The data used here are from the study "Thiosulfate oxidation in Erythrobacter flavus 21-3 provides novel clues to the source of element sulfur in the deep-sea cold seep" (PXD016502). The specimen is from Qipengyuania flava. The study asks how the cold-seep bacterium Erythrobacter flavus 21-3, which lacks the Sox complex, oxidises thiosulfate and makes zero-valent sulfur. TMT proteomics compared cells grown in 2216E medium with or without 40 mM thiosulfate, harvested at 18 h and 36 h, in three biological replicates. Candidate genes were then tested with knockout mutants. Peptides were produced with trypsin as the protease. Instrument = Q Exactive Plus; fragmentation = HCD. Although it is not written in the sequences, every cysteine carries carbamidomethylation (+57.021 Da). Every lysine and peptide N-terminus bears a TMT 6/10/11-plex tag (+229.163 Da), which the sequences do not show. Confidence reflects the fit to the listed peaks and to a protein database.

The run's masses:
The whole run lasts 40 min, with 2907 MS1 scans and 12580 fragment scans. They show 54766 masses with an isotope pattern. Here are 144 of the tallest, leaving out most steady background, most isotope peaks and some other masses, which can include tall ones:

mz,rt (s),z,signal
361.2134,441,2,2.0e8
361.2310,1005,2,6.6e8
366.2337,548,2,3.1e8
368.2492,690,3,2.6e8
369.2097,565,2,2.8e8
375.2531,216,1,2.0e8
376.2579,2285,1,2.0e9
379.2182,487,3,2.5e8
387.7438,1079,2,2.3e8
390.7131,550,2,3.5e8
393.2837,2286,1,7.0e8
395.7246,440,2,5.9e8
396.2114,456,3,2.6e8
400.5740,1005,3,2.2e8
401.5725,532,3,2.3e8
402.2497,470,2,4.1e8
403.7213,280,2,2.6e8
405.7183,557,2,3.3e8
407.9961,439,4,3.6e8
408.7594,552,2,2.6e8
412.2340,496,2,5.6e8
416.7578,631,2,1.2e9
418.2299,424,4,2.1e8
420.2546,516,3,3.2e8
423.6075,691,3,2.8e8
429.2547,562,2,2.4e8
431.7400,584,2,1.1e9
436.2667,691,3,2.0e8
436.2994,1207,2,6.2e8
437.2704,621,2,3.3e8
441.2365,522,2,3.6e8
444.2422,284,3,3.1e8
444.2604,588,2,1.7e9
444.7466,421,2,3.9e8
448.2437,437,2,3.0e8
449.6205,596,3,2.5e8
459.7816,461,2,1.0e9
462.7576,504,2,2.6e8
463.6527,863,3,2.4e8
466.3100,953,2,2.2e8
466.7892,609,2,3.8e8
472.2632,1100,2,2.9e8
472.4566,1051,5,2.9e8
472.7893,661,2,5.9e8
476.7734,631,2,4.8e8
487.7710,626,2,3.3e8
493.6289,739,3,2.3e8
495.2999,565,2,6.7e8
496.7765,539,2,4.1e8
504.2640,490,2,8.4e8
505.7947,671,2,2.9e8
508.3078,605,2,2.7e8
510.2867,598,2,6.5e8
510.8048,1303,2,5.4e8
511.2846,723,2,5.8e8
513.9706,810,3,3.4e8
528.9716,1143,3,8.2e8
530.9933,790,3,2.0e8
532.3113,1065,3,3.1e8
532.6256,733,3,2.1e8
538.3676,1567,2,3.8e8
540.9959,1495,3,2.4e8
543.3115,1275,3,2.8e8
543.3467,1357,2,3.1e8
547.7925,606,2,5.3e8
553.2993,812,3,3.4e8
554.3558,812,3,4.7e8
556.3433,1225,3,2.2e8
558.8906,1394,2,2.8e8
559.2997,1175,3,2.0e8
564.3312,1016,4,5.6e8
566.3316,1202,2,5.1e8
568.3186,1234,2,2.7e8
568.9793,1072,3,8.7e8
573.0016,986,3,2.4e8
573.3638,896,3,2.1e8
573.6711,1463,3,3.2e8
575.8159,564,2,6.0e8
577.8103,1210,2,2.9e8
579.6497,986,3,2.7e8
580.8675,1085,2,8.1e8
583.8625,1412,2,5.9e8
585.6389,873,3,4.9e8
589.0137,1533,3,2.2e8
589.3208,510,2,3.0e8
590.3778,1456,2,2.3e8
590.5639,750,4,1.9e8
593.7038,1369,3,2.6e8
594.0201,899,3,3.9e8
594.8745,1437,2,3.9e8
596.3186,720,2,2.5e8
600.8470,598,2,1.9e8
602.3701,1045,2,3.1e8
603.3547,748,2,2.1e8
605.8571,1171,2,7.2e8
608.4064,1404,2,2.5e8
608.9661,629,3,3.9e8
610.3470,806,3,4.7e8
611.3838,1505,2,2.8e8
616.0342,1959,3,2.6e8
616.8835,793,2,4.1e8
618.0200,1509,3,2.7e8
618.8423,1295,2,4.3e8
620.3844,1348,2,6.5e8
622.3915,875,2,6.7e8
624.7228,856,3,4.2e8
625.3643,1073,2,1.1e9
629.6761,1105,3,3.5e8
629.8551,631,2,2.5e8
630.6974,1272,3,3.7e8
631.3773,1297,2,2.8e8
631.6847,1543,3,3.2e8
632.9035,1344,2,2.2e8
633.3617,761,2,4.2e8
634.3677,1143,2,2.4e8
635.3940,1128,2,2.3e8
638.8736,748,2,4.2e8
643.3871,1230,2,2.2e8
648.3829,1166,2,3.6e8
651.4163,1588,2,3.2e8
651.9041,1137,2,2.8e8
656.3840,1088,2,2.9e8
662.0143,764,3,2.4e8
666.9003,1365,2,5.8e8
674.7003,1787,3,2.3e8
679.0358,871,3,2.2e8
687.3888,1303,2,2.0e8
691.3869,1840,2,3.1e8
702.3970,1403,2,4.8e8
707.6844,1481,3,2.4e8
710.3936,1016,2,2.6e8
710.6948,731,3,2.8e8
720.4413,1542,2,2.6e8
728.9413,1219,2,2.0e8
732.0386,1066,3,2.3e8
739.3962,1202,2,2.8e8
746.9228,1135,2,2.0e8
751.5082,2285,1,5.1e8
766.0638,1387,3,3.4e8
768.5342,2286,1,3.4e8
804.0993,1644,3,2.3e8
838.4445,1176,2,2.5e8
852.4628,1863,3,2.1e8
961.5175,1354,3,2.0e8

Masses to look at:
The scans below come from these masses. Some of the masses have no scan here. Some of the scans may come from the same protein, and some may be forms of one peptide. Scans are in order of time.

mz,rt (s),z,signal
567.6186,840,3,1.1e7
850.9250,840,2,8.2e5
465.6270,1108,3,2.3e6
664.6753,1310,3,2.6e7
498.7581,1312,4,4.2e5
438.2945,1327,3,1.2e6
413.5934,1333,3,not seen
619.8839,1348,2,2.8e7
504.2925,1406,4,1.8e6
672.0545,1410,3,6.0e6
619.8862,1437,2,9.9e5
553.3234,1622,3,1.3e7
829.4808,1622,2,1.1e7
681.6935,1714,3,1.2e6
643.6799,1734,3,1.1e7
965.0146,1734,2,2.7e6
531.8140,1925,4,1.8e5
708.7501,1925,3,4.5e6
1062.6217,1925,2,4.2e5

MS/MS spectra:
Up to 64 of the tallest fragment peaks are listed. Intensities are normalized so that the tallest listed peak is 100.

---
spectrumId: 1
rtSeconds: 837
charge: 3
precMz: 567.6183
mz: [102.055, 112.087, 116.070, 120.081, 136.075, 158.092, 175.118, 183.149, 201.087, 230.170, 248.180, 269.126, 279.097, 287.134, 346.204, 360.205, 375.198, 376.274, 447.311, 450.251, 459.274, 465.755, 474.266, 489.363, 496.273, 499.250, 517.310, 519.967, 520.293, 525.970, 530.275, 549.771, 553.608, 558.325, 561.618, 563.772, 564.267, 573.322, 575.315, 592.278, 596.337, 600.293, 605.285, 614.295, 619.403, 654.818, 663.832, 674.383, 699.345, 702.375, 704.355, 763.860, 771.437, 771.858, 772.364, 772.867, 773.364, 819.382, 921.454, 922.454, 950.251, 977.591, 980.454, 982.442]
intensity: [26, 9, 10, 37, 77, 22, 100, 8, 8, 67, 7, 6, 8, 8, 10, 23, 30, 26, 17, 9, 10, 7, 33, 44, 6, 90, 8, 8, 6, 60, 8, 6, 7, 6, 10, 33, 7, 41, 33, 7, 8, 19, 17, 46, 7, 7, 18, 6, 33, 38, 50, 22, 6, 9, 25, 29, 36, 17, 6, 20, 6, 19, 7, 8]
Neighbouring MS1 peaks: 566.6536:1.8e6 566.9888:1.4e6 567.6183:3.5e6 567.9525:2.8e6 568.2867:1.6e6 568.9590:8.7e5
Match: FRGEYDETVAER
Conf.: 99%
Peaks accounted for:
  102.055 imm(E)
  112.087 imm(R-NH3)
  120.081 imm(F)
  136.075 imm(Y)
  158.092 y1-NH3
  175.118 y1
  201.087 int. AE
  230.170 intact tag
  279.097 int. YD
  287.134 y2-NH3
  360.205 b4++
  375.198 y3
  474.266 y4
  499.250 b6++
  561.618 prec-H2O+++
  563.772 b7++
  575.315 y5
  605.285 b8-H2O++
  614.295 b8++
  654.818 b9-H2O++
  663.832 b9++
  699.345 b10++
  702.375 b4-NH3
  704.355 y6
  763.860 b11++
  819.382 y7
  982.442 y8

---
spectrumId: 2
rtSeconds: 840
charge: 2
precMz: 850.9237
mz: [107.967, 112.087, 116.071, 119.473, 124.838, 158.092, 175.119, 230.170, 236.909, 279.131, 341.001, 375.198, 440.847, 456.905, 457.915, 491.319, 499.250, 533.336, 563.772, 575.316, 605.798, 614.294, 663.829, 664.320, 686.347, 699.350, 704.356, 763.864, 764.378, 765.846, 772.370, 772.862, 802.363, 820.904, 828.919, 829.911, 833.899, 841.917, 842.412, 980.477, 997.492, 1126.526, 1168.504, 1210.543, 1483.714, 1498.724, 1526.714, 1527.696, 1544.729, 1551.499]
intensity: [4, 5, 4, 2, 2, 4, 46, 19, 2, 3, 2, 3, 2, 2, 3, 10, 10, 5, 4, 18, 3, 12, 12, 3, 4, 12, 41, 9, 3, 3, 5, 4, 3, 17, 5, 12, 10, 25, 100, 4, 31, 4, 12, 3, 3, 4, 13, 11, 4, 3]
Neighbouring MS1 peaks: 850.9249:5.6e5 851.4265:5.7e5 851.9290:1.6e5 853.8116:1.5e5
The same neutral mass as scan 1, at another charge and at about the same time. The peaks in common include that scan's b8++, b9++, b10++, b11++, y1, y3, y5 and y6.
Match: FRGEYDETVAER
Conf.: 99%
Peaks accounted for:
  112.087 imm(R-NH3)
  158.092 y1-NH3
  175.119 y1
  230.170 intact tag
  375.198 y3
  499.250 b6++
  533.336 b2
  563.772 b7++
  575.316 y5
  614.294 b8++
  663.829 b9++
  686.347 y6-H2O
  699.350 b10++
  704.356 y6
  763.864 b11++
  802.363 y7-NH3
  841.917 prec-H2O++
  842.412 prec-NH3++
  980.477 b6-NH3
  997.492 b6
  1126.526 b7
  1168.504 y10
  1210.543 b8-NH3
  1498.724 a11
  1526.714 b11

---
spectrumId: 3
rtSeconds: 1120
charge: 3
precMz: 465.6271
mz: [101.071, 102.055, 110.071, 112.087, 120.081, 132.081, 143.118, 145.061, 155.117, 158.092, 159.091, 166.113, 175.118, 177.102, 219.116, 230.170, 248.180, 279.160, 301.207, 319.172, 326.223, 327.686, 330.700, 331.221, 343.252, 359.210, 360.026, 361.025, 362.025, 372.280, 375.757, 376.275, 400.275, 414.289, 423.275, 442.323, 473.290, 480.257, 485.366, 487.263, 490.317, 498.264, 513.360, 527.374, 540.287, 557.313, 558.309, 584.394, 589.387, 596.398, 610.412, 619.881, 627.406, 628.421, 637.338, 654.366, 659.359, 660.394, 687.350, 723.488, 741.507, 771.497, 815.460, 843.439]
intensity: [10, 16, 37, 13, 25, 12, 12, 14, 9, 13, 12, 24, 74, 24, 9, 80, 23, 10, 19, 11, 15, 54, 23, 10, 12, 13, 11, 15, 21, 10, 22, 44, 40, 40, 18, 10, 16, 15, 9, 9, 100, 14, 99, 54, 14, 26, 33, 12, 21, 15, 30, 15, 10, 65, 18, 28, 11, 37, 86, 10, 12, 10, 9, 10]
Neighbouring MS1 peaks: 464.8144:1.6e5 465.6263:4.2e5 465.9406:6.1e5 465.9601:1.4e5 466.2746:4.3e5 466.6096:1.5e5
Match: ALLTLPPERR
Conf.: 99%
Peaks accounted for:
  102.055 imm(E)
  112.087 imm(R-NH3)
  158.092 y1-NH3
  166.113 y2++
  175.118 y1
  230.170 intact tag
  279.160 y4++
  301.207 b1
  319.172 y5-NH3++
  327.686 y5++
  331.221 y2
  414.289 b2
  480.257 int. PPER
  527.374 b3
  540.287 y4-NH3
  557.313 y4
  610.412 b4-H2O
  628.421 b4
  637.338 y5-NH3
  654.366 y5
  723.488 b5-H2O
  741.507 b5

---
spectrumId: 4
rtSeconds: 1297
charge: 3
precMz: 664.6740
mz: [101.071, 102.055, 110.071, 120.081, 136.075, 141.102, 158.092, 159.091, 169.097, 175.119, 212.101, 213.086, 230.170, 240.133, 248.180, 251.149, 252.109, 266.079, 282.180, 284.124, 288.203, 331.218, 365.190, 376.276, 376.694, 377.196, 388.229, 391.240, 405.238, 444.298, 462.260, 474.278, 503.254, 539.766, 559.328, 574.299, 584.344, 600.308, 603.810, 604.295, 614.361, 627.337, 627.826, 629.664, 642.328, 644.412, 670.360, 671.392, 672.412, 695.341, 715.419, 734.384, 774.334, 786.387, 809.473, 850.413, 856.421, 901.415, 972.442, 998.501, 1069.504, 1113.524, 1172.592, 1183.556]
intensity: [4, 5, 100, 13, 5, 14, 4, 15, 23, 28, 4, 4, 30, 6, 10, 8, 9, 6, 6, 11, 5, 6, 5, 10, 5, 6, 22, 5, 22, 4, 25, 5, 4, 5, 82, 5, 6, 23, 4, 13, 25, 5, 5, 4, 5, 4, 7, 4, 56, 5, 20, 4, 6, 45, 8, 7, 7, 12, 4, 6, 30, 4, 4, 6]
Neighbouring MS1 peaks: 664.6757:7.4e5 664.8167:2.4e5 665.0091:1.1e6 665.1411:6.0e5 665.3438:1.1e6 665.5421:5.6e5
Match: TIDIHNPADWPDVNR
Conf.: 99%
Peaks accounted for:
  110.071 imm(H)
  141.102 int. PA-CO
  158.092 y1-NH3
  159.091 imm(W)
  169.097 int. PA
  175.119 y1
  212.101 int. NP
  213.086 int. PD
  230.170 intact tag
  251.149 int. IH
  252.109 int. HN
  284.124 int. PAD
  331.218 b1
  365.190 int. IHN
  388.229 y3
  405.238 b5++
  444.298 b2
  462.260 b6++
  503.254 y4
  559.328 b3
  600.308 y5
  644.412 a4
  672.412 b4
  786.387 y6
  809.473 b5
  901.415 y7
  1069.504 y9
  1183.556 y10

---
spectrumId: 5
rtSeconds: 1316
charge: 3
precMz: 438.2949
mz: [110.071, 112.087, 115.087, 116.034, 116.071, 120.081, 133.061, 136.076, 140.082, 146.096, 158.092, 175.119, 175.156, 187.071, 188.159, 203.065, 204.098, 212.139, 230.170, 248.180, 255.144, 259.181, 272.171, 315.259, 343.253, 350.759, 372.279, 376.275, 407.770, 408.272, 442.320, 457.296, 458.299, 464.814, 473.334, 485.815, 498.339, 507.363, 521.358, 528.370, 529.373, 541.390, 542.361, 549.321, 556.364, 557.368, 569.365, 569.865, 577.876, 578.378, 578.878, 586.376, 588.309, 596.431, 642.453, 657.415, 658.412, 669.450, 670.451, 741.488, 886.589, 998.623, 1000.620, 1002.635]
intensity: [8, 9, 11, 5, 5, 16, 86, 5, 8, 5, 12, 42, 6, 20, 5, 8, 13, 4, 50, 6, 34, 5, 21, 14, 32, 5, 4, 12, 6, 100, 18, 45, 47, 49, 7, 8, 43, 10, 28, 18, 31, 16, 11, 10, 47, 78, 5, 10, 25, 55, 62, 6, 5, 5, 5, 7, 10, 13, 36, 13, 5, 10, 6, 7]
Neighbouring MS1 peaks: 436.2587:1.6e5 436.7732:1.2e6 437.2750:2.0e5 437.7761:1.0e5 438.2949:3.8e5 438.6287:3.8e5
Match: LKDLIPR
Conf.: 99%
Peaks accounted for:
  112.087 imm(R-NH3)
  158.092 y1-NH3
  175.119 y1
  230.170 intact tag
  255.144 y2-NH3
  272.171 y2
  315.259 a1
  343.253 b1
  350.759 b2++
  408.272 b3++
  464.814 b4++
  485.815 y6++
  498.339 y4
  521.358 b5++
  586.376 int. KDL

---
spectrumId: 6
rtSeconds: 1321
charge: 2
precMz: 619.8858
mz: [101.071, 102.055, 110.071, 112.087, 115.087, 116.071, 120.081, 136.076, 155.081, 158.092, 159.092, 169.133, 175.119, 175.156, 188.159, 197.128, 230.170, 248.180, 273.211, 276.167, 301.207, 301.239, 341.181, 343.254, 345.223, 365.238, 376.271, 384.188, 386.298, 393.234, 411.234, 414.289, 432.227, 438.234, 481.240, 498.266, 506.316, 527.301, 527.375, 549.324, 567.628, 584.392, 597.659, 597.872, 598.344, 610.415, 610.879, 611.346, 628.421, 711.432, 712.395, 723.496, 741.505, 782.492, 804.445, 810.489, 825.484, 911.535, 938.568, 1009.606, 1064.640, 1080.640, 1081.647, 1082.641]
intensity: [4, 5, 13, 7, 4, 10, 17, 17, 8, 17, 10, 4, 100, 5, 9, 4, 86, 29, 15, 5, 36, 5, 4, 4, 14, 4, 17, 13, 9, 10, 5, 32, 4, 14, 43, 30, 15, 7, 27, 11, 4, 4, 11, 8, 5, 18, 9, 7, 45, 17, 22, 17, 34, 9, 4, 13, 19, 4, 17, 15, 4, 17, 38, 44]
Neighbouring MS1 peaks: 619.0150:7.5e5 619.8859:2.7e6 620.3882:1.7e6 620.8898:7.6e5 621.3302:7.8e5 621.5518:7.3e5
Relative to scan 3, this peptide measures about 156.10 Da lighter. Recurring here: that scan's b1, b2, b3, b4, b5 and y1. Shifted by that mass: that scan's y5 to 498.266 (y4 here).
Match: ALLTLPPER
Conf.: 99%
Peaks accounted for:
  102.055 imm(E)
  112.087 imm(R-NH3)
  158.092 y1-NH3
  175.119 y1
  230.170 intact tag
  273.211 a1
  301.207 b1
  384.188 y3-NH3
  386.298 a2
  414.289 b2
  481.240 y4-NH3
  498.266 y4
  527.375 b3
  610.415 b4-H2O
  610.879 prec-H2O++
  611.346 y5
  628.421 b4
  712.395 y6
  723.496 b5-H2O
  741.505 b5
  825.484 y7
  938.568 y8
  1064.640 b8

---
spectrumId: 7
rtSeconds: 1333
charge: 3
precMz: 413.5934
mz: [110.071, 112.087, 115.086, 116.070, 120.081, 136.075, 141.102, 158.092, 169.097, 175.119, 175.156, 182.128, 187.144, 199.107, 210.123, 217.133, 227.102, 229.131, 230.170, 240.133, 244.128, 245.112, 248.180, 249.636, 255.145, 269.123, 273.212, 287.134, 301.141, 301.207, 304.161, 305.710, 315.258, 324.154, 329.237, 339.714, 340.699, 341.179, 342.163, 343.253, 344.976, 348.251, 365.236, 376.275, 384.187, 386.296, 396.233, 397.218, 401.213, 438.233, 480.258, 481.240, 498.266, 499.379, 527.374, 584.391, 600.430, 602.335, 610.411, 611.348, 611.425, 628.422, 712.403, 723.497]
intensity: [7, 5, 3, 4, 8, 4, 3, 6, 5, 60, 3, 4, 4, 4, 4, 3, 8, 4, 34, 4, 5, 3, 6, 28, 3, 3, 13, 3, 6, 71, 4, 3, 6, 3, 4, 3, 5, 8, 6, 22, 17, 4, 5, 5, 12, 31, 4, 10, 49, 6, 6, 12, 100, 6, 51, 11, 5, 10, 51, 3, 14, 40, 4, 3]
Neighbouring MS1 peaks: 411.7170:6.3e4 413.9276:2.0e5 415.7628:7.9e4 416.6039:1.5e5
The same neutral mass as scan 6, at another charge and at about the same time. Recurring here: that scan's b1, b3, b4, y1, y4, y5 and y6.
Match: ALLTLPPER
Conf.: 99%
Peaks accounted for:
  112.087 imm(R-NH3)
  158.092 y1-NH3
  175.119 y1
  199.107 int. PE-CO
  227.102 int. PE
  230.170 intact tag
  249.636 y4++
  273.212 a1
  287.134 y2-NH3
  301.207 b1
  304.161 y2
  324.154 int. PPE
  384.187 y3-NH3
  386.296 a2
  401.213 y3
  480.258 y4-H2O
  481.240 y4-NH3
  498.266 y4
  499.379 a3
  527.374 b3
  600.430 a4
  610.411 b4-H2O
  611.348 y5
  628.422 b4
  712.403 y6
  723.497 b5-H2O

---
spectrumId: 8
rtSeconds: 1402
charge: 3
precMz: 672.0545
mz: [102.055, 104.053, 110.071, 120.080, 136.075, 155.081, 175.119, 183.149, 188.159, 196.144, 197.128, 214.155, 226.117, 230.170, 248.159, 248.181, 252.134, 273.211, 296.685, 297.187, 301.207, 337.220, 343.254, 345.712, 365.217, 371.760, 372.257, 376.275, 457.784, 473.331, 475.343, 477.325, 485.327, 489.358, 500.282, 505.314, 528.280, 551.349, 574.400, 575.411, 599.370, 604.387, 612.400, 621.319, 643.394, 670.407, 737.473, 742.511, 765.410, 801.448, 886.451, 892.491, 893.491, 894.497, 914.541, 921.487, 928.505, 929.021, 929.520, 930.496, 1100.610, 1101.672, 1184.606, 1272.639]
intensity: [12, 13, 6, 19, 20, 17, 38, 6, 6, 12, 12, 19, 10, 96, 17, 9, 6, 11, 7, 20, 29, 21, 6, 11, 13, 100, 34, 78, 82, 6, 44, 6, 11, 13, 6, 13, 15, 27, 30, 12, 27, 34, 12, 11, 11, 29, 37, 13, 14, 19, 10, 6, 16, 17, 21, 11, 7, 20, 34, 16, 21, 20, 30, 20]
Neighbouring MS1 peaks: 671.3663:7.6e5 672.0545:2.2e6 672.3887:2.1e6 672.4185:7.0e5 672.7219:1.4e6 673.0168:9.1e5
Match: AALNAMLADGDIPKR
Conf.: 99%
Peaks accounted for:
  104.053 imm(M)
  175.119 y1
  230.170 intact tag
  273.211 a1
  301.207 b1
  371.760 y4++
  457.784 y6++
  485.327 b3
  599.370 b4
  612.400 y3-NH3
  670.407 b5
  742.511 y4
  765.410 y12++
  801.448 b6
  1272.639 b11

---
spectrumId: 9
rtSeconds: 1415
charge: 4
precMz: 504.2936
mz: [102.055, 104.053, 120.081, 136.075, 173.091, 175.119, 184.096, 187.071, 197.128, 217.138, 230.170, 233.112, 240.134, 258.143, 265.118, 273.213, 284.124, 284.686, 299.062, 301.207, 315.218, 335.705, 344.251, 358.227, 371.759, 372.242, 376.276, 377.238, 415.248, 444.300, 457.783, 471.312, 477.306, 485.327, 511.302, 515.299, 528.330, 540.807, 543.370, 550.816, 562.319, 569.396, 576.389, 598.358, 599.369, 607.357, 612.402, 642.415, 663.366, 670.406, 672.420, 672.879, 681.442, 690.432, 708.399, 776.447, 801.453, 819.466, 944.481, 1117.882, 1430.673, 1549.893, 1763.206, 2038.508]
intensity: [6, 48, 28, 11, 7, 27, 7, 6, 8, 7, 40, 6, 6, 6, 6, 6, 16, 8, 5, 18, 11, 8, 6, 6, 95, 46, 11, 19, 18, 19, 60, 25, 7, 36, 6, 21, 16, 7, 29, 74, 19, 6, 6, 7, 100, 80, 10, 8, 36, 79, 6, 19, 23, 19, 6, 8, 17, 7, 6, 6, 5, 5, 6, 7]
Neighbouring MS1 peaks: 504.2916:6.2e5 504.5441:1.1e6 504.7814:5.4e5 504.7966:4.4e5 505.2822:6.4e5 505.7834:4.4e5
Same neutral mass as scan 8, at another charge and at about the same time. Recurring here: scan 8's b1, b3, b4, b5, b6, y1, y4++ and y6++.
Match: AALNAMLADGDIPKR
Conf.: 99%
Peaks accounted for:
  104.053 imm(M)
  175.119 y1
  187.071 int. AD
  230.170 intact tag
  273.213 a1
  301.207 b1
  315.218 y3++
  344.251 a2
  371.759 y4++
  372.242 b2
  457.783 y6++
  485.327 b3
  515.299 y7++
  550.816 y8++
  598.358 y9-H2O++
  599.369 b4
  607.357 y9++
  612.402 y3-NH3
  642.415 a5
  670.406 b5
  672.879 y10++
  708.399 y11++
  801.453 b6

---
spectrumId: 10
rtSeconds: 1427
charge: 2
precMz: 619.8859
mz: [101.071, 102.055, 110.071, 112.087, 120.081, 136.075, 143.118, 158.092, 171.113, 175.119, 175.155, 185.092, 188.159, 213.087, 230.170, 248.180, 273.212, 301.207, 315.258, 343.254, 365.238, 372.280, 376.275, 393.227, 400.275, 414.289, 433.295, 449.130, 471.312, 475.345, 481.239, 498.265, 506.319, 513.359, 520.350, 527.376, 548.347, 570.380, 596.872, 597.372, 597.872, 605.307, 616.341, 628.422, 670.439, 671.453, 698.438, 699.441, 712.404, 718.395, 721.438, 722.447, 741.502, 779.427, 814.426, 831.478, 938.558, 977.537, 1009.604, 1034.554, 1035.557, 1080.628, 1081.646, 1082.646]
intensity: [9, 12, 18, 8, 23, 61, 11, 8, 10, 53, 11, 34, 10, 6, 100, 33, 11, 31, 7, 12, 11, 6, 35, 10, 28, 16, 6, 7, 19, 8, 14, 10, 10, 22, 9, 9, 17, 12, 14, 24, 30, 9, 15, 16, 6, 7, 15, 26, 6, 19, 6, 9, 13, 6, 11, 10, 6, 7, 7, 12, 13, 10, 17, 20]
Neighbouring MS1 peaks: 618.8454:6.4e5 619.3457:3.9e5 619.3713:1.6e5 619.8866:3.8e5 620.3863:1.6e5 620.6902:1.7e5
The same precursor as scan 6, but 2 min later. The peaks in common include scan 6's b2, b3, b4, b5, y1, y4, y6 and y8.
Match: ALLTLPPER
Conf.: 99%
Peaks accounted for:
  102.055 imm(E)
  112.087 imm(R-NH3)
  158.092 y1-NH3
  175.119 y1
  230.170 intact tag
  273.212 a1
  301.207 b1
  414.289 b2
  481.239 y4-NH3
  498.265 y4
  527.376 b3
  628.422 b4
  712.404 y6
  741.502 b5
  938.558 y8

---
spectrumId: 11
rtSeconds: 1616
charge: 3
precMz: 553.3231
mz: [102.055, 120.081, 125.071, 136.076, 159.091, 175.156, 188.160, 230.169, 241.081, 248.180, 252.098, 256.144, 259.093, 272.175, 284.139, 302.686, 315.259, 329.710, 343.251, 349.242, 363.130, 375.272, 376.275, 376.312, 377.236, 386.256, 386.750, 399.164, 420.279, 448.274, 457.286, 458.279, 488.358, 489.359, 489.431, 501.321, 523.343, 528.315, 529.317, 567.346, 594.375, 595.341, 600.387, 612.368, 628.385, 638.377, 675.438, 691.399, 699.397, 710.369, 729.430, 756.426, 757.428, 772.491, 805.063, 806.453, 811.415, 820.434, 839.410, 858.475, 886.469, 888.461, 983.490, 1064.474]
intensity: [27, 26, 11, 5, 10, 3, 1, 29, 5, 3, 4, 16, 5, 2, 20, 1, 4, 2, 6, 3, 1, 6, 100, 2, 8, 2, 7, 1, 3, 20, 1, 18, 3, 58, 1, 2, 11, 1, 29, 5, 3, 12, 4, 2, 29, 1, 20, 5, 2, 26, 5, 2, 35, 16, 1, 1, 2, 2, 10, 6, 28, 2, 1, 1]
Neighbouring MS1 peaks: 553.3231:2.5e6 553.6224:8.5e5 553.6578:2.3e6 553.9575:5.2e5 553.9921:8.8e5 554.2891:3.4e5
Match: IDAVEEPWIK
Conf.: 99%
Peaks accounted for:
  102.055 imm(E)
  159.091 imm(W)
  230.169 intact tag
  241.081 int. EE-H2O
  256.144 int. PW-CO
  259.093 int. EE
  284.139 int. PW
  315.259 a1
  329.710 y3-NH3++
  343.251 b1
  376.275 y1
  386.750 y4++
  458.279 b2
  489.359 y2
  501.321 a3
  529.317 b3
  600.387 a4
  628.385 b4
  675.438 y3
  729.430 a5
  757.428 b5
  772.491 y4
  858.475 a6
  886.469 b6

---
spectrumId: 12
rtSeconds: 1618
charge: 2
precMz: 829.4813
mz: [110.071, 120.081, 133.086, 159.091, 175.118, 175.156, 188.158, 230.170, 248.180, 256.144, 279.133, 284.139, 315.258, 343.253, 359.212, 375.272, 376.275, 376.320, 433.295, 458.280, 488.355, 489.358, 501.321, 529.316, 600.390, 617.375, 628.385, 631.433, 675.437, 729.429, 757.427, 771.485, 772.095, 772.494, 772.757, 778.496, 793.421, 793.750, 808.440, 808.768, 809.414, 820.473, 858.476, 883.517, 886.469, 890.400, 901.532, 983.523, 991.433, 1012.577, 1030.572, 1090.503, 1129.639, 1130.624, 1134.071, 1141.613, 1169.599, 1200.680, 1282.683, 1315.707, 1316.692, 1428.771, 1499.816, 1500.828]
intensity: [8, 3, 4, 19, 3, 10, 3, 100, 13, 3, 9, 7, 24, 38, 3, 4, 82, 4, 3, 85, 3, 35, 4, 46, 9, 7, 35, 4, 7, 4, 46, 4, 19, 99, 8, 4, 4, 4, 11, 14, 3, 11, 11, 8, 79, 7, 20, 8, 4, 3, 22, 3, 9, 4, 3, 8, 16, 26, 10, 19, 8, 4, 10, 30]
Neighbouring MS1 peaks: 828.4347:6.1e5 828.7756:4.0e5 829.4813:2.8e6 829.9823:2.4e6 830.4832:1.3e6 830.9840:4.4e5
The same neutral mass as scan 11, in a different charge state and at about the same time. Shared peaks include scan 11's b3, b4, b5, b6, y1, y2, y3 and y4.
Match: IDAVEEPWIK
Conf.: 99%
Peaks accounted for:
  159.091 imm(W)
  230.170 intact tag
  256.144 int. PW-CO
  284.139 int. PW
  315.258 a1
  343.253 b1
  376.275 y1
  458.280 b2
  489.358 y2
  501.321 a3
  529.316 b3
  600.390 a4
  628.385 b4
  675.437 y3
  729.429 a5
  757.427 b5
  772.494 y4
  820.473 prec-H2O++
  858.476 a6
  883.517 y5-H2O
  886.469 b6
  901.532 y5
  983.523 b7
  1030.572 y6
  1129.639 y7
  1141.613 a8
  1169.599 b8
  1200.680 y8
  1282.683 b9
  1315.707 y9

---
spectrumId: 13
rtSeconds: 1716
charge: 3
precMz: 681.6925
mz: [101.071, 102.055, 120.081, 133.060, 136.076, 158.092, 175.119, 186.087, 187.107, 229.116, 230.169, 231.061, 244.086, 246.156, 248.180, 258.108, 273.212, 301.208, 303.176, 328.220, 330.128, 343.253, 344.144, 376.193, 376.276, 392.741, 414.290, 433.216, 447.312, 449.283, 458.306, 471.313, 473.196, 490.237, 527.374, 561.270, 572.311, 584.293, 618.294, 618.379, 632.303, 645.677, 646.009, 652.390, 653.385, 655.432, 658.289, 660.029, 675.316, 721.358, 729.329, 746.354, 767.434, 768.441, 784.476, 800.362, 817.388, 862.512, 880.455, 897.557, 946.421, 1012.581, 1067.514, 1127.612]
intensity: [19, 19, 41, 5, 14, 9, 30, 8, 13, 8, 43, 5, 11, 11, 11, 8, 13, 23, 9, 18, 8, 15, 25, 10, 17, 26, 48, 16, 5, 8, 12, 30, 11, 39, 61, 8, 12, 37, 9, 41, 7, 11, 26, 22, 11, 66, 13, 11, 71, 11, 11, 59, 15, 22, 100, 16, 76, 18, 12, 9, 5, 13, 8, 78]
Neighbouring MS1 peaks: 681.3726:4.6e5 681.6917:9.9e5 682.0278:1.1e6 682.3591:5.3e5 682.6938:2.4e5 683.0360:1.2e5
Match: AILQELDDVAAGQGGSRN
Conf.: 99%
Peaks accounted for:
  101.071 imm(Q)
  102.055 imm(E)
  133.060 y1
  158.092 int. GQ-CO
  186.087 int. GQ
  229.116 int. LD
  230.169 intact tag
  231.061 int. DD
  258.108 int. QE
  273.212 a1
  301.208 b1
  330.128 int. DDV
  344.144 int. LDD
  376.193 y3
  414.290 b2
  433.216 y4
  490.237 y5
  527.374 b3
  618.294 y6
  655.432 b4
  658.289 y7-NH3
  675.316 y7
  729.329 y8-NH3
  746.354 y8
  784.476 b5
  800.362 y9-NH3
  817.388 y9
  897.557 b6
  1012.581 b7
  1127.612 b8

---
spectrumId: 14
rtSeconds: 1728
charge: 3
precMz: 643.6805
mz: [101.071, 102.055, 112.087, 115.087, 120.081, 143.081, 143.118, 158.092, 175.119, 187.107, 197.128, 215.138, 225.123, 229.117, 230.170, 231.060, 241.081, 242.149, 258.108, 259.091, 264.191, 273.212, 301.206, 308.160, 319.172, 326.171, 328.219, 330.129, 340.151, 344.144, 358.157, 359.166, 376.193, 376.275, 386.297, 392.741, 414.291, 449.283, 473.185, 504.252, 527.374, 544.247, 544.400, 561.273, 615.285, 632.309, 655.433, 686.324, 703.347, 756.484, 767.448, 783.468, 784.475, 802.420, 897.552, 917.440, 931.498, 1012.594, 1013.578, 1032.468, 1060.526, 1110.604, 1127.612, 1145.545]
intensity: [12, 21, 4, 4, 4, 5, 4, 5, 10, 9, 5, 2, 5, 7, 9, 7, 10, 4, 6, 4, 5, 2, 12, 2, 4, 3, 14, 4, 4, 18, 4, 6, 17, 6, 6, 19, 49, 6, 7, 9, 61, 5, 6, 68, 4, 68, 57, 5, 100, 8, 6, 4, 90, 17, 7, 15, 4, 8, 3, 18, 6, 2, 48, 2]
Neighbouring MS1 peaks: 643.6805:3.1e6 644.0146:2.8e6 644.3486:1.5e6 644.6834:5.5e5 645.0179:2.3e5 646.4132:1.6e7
Against scan 13, the neutral mass is about 114.04 Da lighter. Recurring here: scan 13's b1, b2, b3, b4, b5, b6, b7 and b8. Moved by the same mass: that scan's y4 to 319.172 (y3 here), y5 to 376.193 (y4 here), y6 to 504.252 (y5 here), y7 to 561.273 (y6 here), y8 to 632.309 (y7 here).
Match: AILQELDDVAAGQGGSR
Conf.: 99%
Peaks accounted for:
  101.071 imm(Q)
  102.055 imm(E)
  112.087 imm(R-NH3)
  115.087 int. AA-CO
  143.081 int. AA
  158.092 y1-NH3
  175.119 y1
  229.117 int. LD
  230.170 intact tag
  231.060 int. DD
  242.149 int. LQ
  258.108 int. QE
  273.212 a1
  301.206 b1
  319.172 y3
  330.129 int. DDV
  340.151 int. ELD-H2O
  344.144 int. LDD
  358.157 int. ELD
  359.166 y4-NH3
  376.193 y4
  386.297 a2
  414.291 b2
  473.185 int. ELDD
  504.252 y5
  527.374 b3
  544.247 y6-NH3
  561.273 y6
  615.285 y7-NH3
  632.309 y7
  655.433 b4
  686.324 y8-NH3
  703.347 y8
  756.484 a5
  767.448 b5-NH3
  784.475 b5
  802.420 y9
  897.552 b6
  917.440 y10
  1012.594 b7
  1032.468 y11
  1127.612 b8
  1145.545 y12

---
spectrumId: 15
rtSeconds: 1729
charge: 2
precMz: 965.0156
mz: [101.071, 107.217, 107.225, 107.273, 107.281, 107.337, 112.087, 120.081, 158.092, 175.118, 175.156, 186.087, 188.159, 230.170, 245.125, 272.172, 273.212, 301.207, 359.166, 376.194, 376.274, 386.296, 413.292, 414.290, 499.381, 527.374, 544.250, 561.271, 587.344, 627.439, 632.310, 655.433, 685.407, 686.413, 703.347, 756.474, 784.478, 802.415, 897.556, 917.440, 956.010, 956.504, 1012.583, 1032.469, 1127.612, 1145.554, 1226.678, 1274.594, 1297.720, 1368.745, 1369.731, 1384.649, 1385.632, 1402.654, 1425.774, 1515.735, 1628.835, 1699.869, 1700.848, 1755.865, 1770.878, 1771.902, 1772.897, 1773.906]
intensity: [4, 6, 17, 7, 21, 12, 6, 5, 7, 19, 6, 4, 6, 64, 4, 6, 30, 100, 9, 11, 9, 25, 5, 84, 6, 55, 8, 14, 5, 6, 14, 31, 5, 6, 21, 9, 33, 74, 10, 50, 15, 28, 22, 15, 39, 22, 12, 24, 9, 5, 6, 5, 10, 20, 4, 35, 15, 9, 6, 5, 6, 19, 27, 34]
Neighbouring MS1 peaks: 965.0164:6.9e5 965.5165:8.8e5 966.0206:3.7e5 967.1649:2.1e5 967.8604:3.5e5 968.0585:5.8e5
Same neutral mass as scan 14, in a different charge state and at about the same time. Recurring here: scan 14's y4, y6, y7, y8, y9, y10, y11 and y12.
Match: AILQELDDVAAGQGGSR
Conf.: 99%
Peaks accounted for:
  101.071 imm(Q)
  112.087 imm(R-NH3)
  158.092 y1-NH3
  175.118 y1
  186.087 int. GQ
  230.170 intact tag
  245.125 y2-NH3
  273.212 a1
  301.207 b1
  359.166 y4-NH3
  376.194 y4
  386.296 a2
  414.290 b2
  499.381 a3
  527.374 b3
  544.250 y6-NH3
  561.271 y6
  627.439 a4
  632.310 y7
  655.433 b4
  703.347 y8
  784.478 b5
  802.415 y9
  897.556 b6
  917.440 y10
  956.010 prec-H2O++
  956.504 prec-NH3++
  1012.583 b7
  1032.469 y11
  1127.612 b8
  1145.554 y12
  1226.678 b9
  1274.594 y13
  1297.720 b10
  1368.745 b11
  1384.649 y14-H2O
  1385.632 y14-NH3
  1402.654 y14
  1425.774 b12
  1515.735 y15

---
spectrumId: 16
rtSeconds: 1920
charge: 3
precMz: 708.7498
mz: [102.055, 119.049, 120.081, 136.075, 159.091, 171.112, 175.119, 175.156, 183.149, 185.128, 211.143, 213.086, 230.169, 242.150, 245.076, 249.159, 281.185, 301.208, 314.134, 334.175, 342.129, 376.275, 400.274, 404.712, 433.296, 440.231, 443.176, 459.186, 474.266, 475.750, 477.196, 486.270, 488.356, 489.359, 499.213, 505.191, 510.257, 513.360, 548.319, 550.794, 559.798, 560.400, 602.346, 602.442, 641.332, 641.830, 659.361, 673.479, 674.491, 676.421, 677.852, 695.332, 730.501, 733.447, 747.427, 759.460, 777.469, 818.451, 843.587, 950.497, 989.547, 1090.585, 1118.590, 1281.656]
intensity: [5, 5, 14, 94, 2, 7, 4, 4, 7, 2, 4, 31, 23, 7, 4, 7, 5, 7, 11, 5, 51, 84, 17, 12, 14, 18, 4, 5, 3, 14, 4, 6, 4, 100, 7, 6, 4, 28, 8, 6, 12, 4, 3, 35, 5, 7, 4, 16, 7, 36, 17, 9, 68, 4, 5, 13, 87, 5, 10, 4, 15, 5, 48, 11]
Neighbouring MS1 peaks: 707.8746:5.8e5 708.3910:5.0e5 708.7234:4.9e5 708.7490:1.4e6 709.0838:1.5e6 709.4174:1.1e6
Match: AVIYTPDEYLGAILK
Conf.: 99%
Peaks accounted for:
  102.055 imm(E)
  136.075 imm(Y)
  171.112 int. LG
  185.128 int. AI
  213.086 int. PD
  230.169 intact tag
  242.150 int. LGA
  245.076 int. DE
  301.208 b1
  314.134 int. TPD
  334.175 int. YLG
  342.129 int. PDE
  376.275 y1
  400.274 b2
  443.176 int. TPDE
  477.196 int. YTPD
  489.359 y2
  505.191 int. PDEY
  513.360 b3
  602.442 y3
  673.479 y4
  676.421 b4
  730.501 y5
  759.460 b5-H2O
  777.469 b5
  843.587 y6
  989.547 b7
  1118.590 b8
  1281.656 b9

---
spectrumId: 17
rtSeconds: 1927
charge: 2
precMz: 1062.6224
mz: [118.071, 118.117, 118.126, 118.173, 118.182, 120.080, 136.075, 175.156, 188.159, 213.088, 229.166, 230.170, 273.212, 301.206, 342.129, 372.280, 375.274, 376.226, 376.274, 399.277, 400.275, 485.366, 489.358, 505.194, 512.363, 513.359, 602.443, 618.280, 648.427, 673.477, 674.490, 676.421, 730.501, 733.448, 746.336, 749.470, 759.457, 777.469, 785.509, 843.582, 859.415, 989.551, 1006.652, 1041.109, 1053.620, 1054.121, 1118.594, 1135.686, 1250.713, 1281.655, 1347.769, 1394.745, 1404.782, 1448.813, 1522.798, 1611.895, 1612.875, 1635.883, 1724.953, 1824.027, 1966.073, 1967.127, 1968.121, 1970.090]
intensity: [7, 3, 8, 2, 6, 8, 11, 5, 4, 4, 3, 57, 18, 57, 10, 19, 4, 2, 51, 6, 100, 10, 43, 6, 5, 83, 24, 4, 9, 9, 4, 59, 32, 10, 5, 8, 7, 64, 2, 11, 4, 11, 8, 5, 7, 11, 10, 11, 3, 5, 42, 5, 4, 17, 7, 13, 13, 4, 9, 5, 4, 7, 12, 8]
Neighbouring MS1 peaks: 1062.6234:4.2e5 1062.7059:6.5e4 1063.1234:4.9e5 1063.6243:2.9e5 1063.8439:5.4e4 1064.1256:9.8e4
Same neutral mass as scan 16, in a different charge state and at about the same time. The peaks in common include that scan's b8, b9, y1, y2, y3, y4, y5 and y6.
Match: AVIYTPDEYLGAILK
Conf.: 99%
Peaks accounted for:
  136.075 imm(Y)
  213.088 int. PD
  230.170 intact tag
  273.212 a1
  301.206 b1
  342.129 int. PDE
  372.280 a2
  376.274 y1
  400.275 b2
  485.366 a3
  489.358 y2
  505.194 int. PDEY
  513.359 b3
  602.443 y3
  618.280 int. PDEYL
  648.427 a4
  673.477 y4
  676.421 b4
  730.501 y5
  749.470 a5
  759.457 b5-H2O
  777.469 b5
  843.582 y6
  989.551 b7
  1006.652 y7
  1053.620 prec-H2O++
  1054.121 prec-H2O++ iso1
  1118.594 b8
  1135.686 y8
  1250.713 y9
  1281.655 b9
  1347.769 y10
  1394.745 b10
  1448.813 y11
  1522.798 b12
  1611.895 y12
  1635.883 b13
  1724.953 y13
  1824.027 y14

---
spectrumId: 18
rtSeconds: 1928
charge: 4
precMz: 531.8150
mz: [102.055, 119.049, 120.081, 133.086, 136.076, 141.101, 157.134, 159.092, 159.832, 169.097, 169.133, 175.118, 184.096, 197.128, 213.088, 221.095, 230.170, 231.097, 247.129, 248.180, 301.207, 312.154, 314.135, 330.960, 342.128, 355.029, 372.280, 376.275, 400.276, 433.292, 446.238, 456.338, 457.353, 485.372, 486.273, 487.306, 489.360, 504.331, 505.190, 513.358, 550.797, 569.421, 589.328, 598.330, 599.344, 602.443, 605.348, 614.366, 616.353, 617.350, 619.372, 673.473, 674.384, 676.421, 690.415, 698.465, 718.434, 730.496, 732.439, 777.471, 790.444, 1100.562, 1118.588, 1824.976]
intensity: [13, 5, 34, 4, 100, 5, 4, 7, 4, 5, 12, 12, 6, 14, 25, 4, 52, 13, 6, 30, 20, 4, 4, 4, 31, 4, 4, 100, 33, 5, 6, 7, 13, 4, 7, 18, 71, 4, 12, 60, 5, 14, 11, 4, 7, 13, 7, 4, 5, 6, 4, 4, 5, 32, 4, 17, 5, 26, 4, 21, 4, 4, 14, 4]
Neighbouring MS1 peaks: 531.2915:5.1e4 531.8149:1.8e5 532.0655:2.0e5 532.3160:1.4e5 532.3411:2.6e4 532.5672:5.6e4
Same neutral mass as scan 17, at another charge and at about the same time. Recurring here: that scan's b4, b5, b8, y1, y2, y3, y4 and y5.
Match: AVIYTPDEYLGAILK
Conf.: 99%
Peaks accounted for:
  102.055 imm(E)
  136.076 imm(Y)
  213.088 int. PD
  230.170 intact tag
  301.207 b1
  314.135 int. TPD
  342.128 int. PDE
  372.280 a2
  376.275 y1
  400.276 b2
  489.360 y2
  505.190 int. PDEY
  513.358 b3
  602.443 y3
  617.350 y9-NH3++
  673.473 y4
  674.384 y10++
  676.421 b4
  730.496 y5
  777.471 b5
  1118.588 b8

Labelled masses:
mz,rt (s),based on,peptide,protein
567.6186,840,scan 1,FRGEYDETVAER,sigT
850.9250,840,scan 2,FRGEYDETVAER,sigT
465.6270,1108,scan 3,ALLTLPPERR,sigT
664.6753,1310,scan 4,TIDIHNPADWPDVNR,lepA
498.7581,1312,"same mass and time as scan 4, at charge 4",TIDIHNPADWPDVNR,lepA
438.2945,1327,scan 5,LKDLIPR,lepA
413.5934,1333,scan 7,ALLTLPPER,sigT
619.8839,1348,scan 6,ALLTLPPER,sigT
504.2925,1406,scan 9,AALNAMLADGDIPKR,sigT
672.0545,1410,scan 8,AALNAMLADGDIPKR,sigT
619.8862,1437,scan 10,ALLTLPPER,sigT
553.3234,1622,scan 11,IDAVEEPWIK,lepA
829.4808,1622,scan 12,IDAVEEPWIK,lepA
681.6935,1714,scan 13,AILQELDDVAAGQGGSRN,sigT
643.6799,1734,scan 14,AILQELDDVAAGQGGSR,sigT
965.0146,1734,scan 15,AILQELDDVAAGQGGSR,sigT
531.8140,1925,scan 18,AVIYTPDEYLGAILK,lepA
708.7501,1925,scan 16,AVIYTPDEYLGAILK,lepA
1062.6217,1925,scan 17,AVIYTPDEYLGAILK,lepA

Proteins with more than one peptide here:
- Scans 1, 2, 3, 6, 7, 8, 9, 10, 13, 14 and 15: 6 peptides of DNA-directed RNA polymerase sigma-70 factor (sigT, A0A222ES86, Qipengyuania flava). These scans cover residues 84-95, 115-124, 160-174 and 184-201 of its 201 residues.
- Scans 4, 5, 11, 12, 16, 17 and 18: 4 peptides of Elongation factor 4 (lepA, A0A5P6NFF4, Qipengyuania flava). These scans cover residues 395-434 and 529-535 of its 611 residues.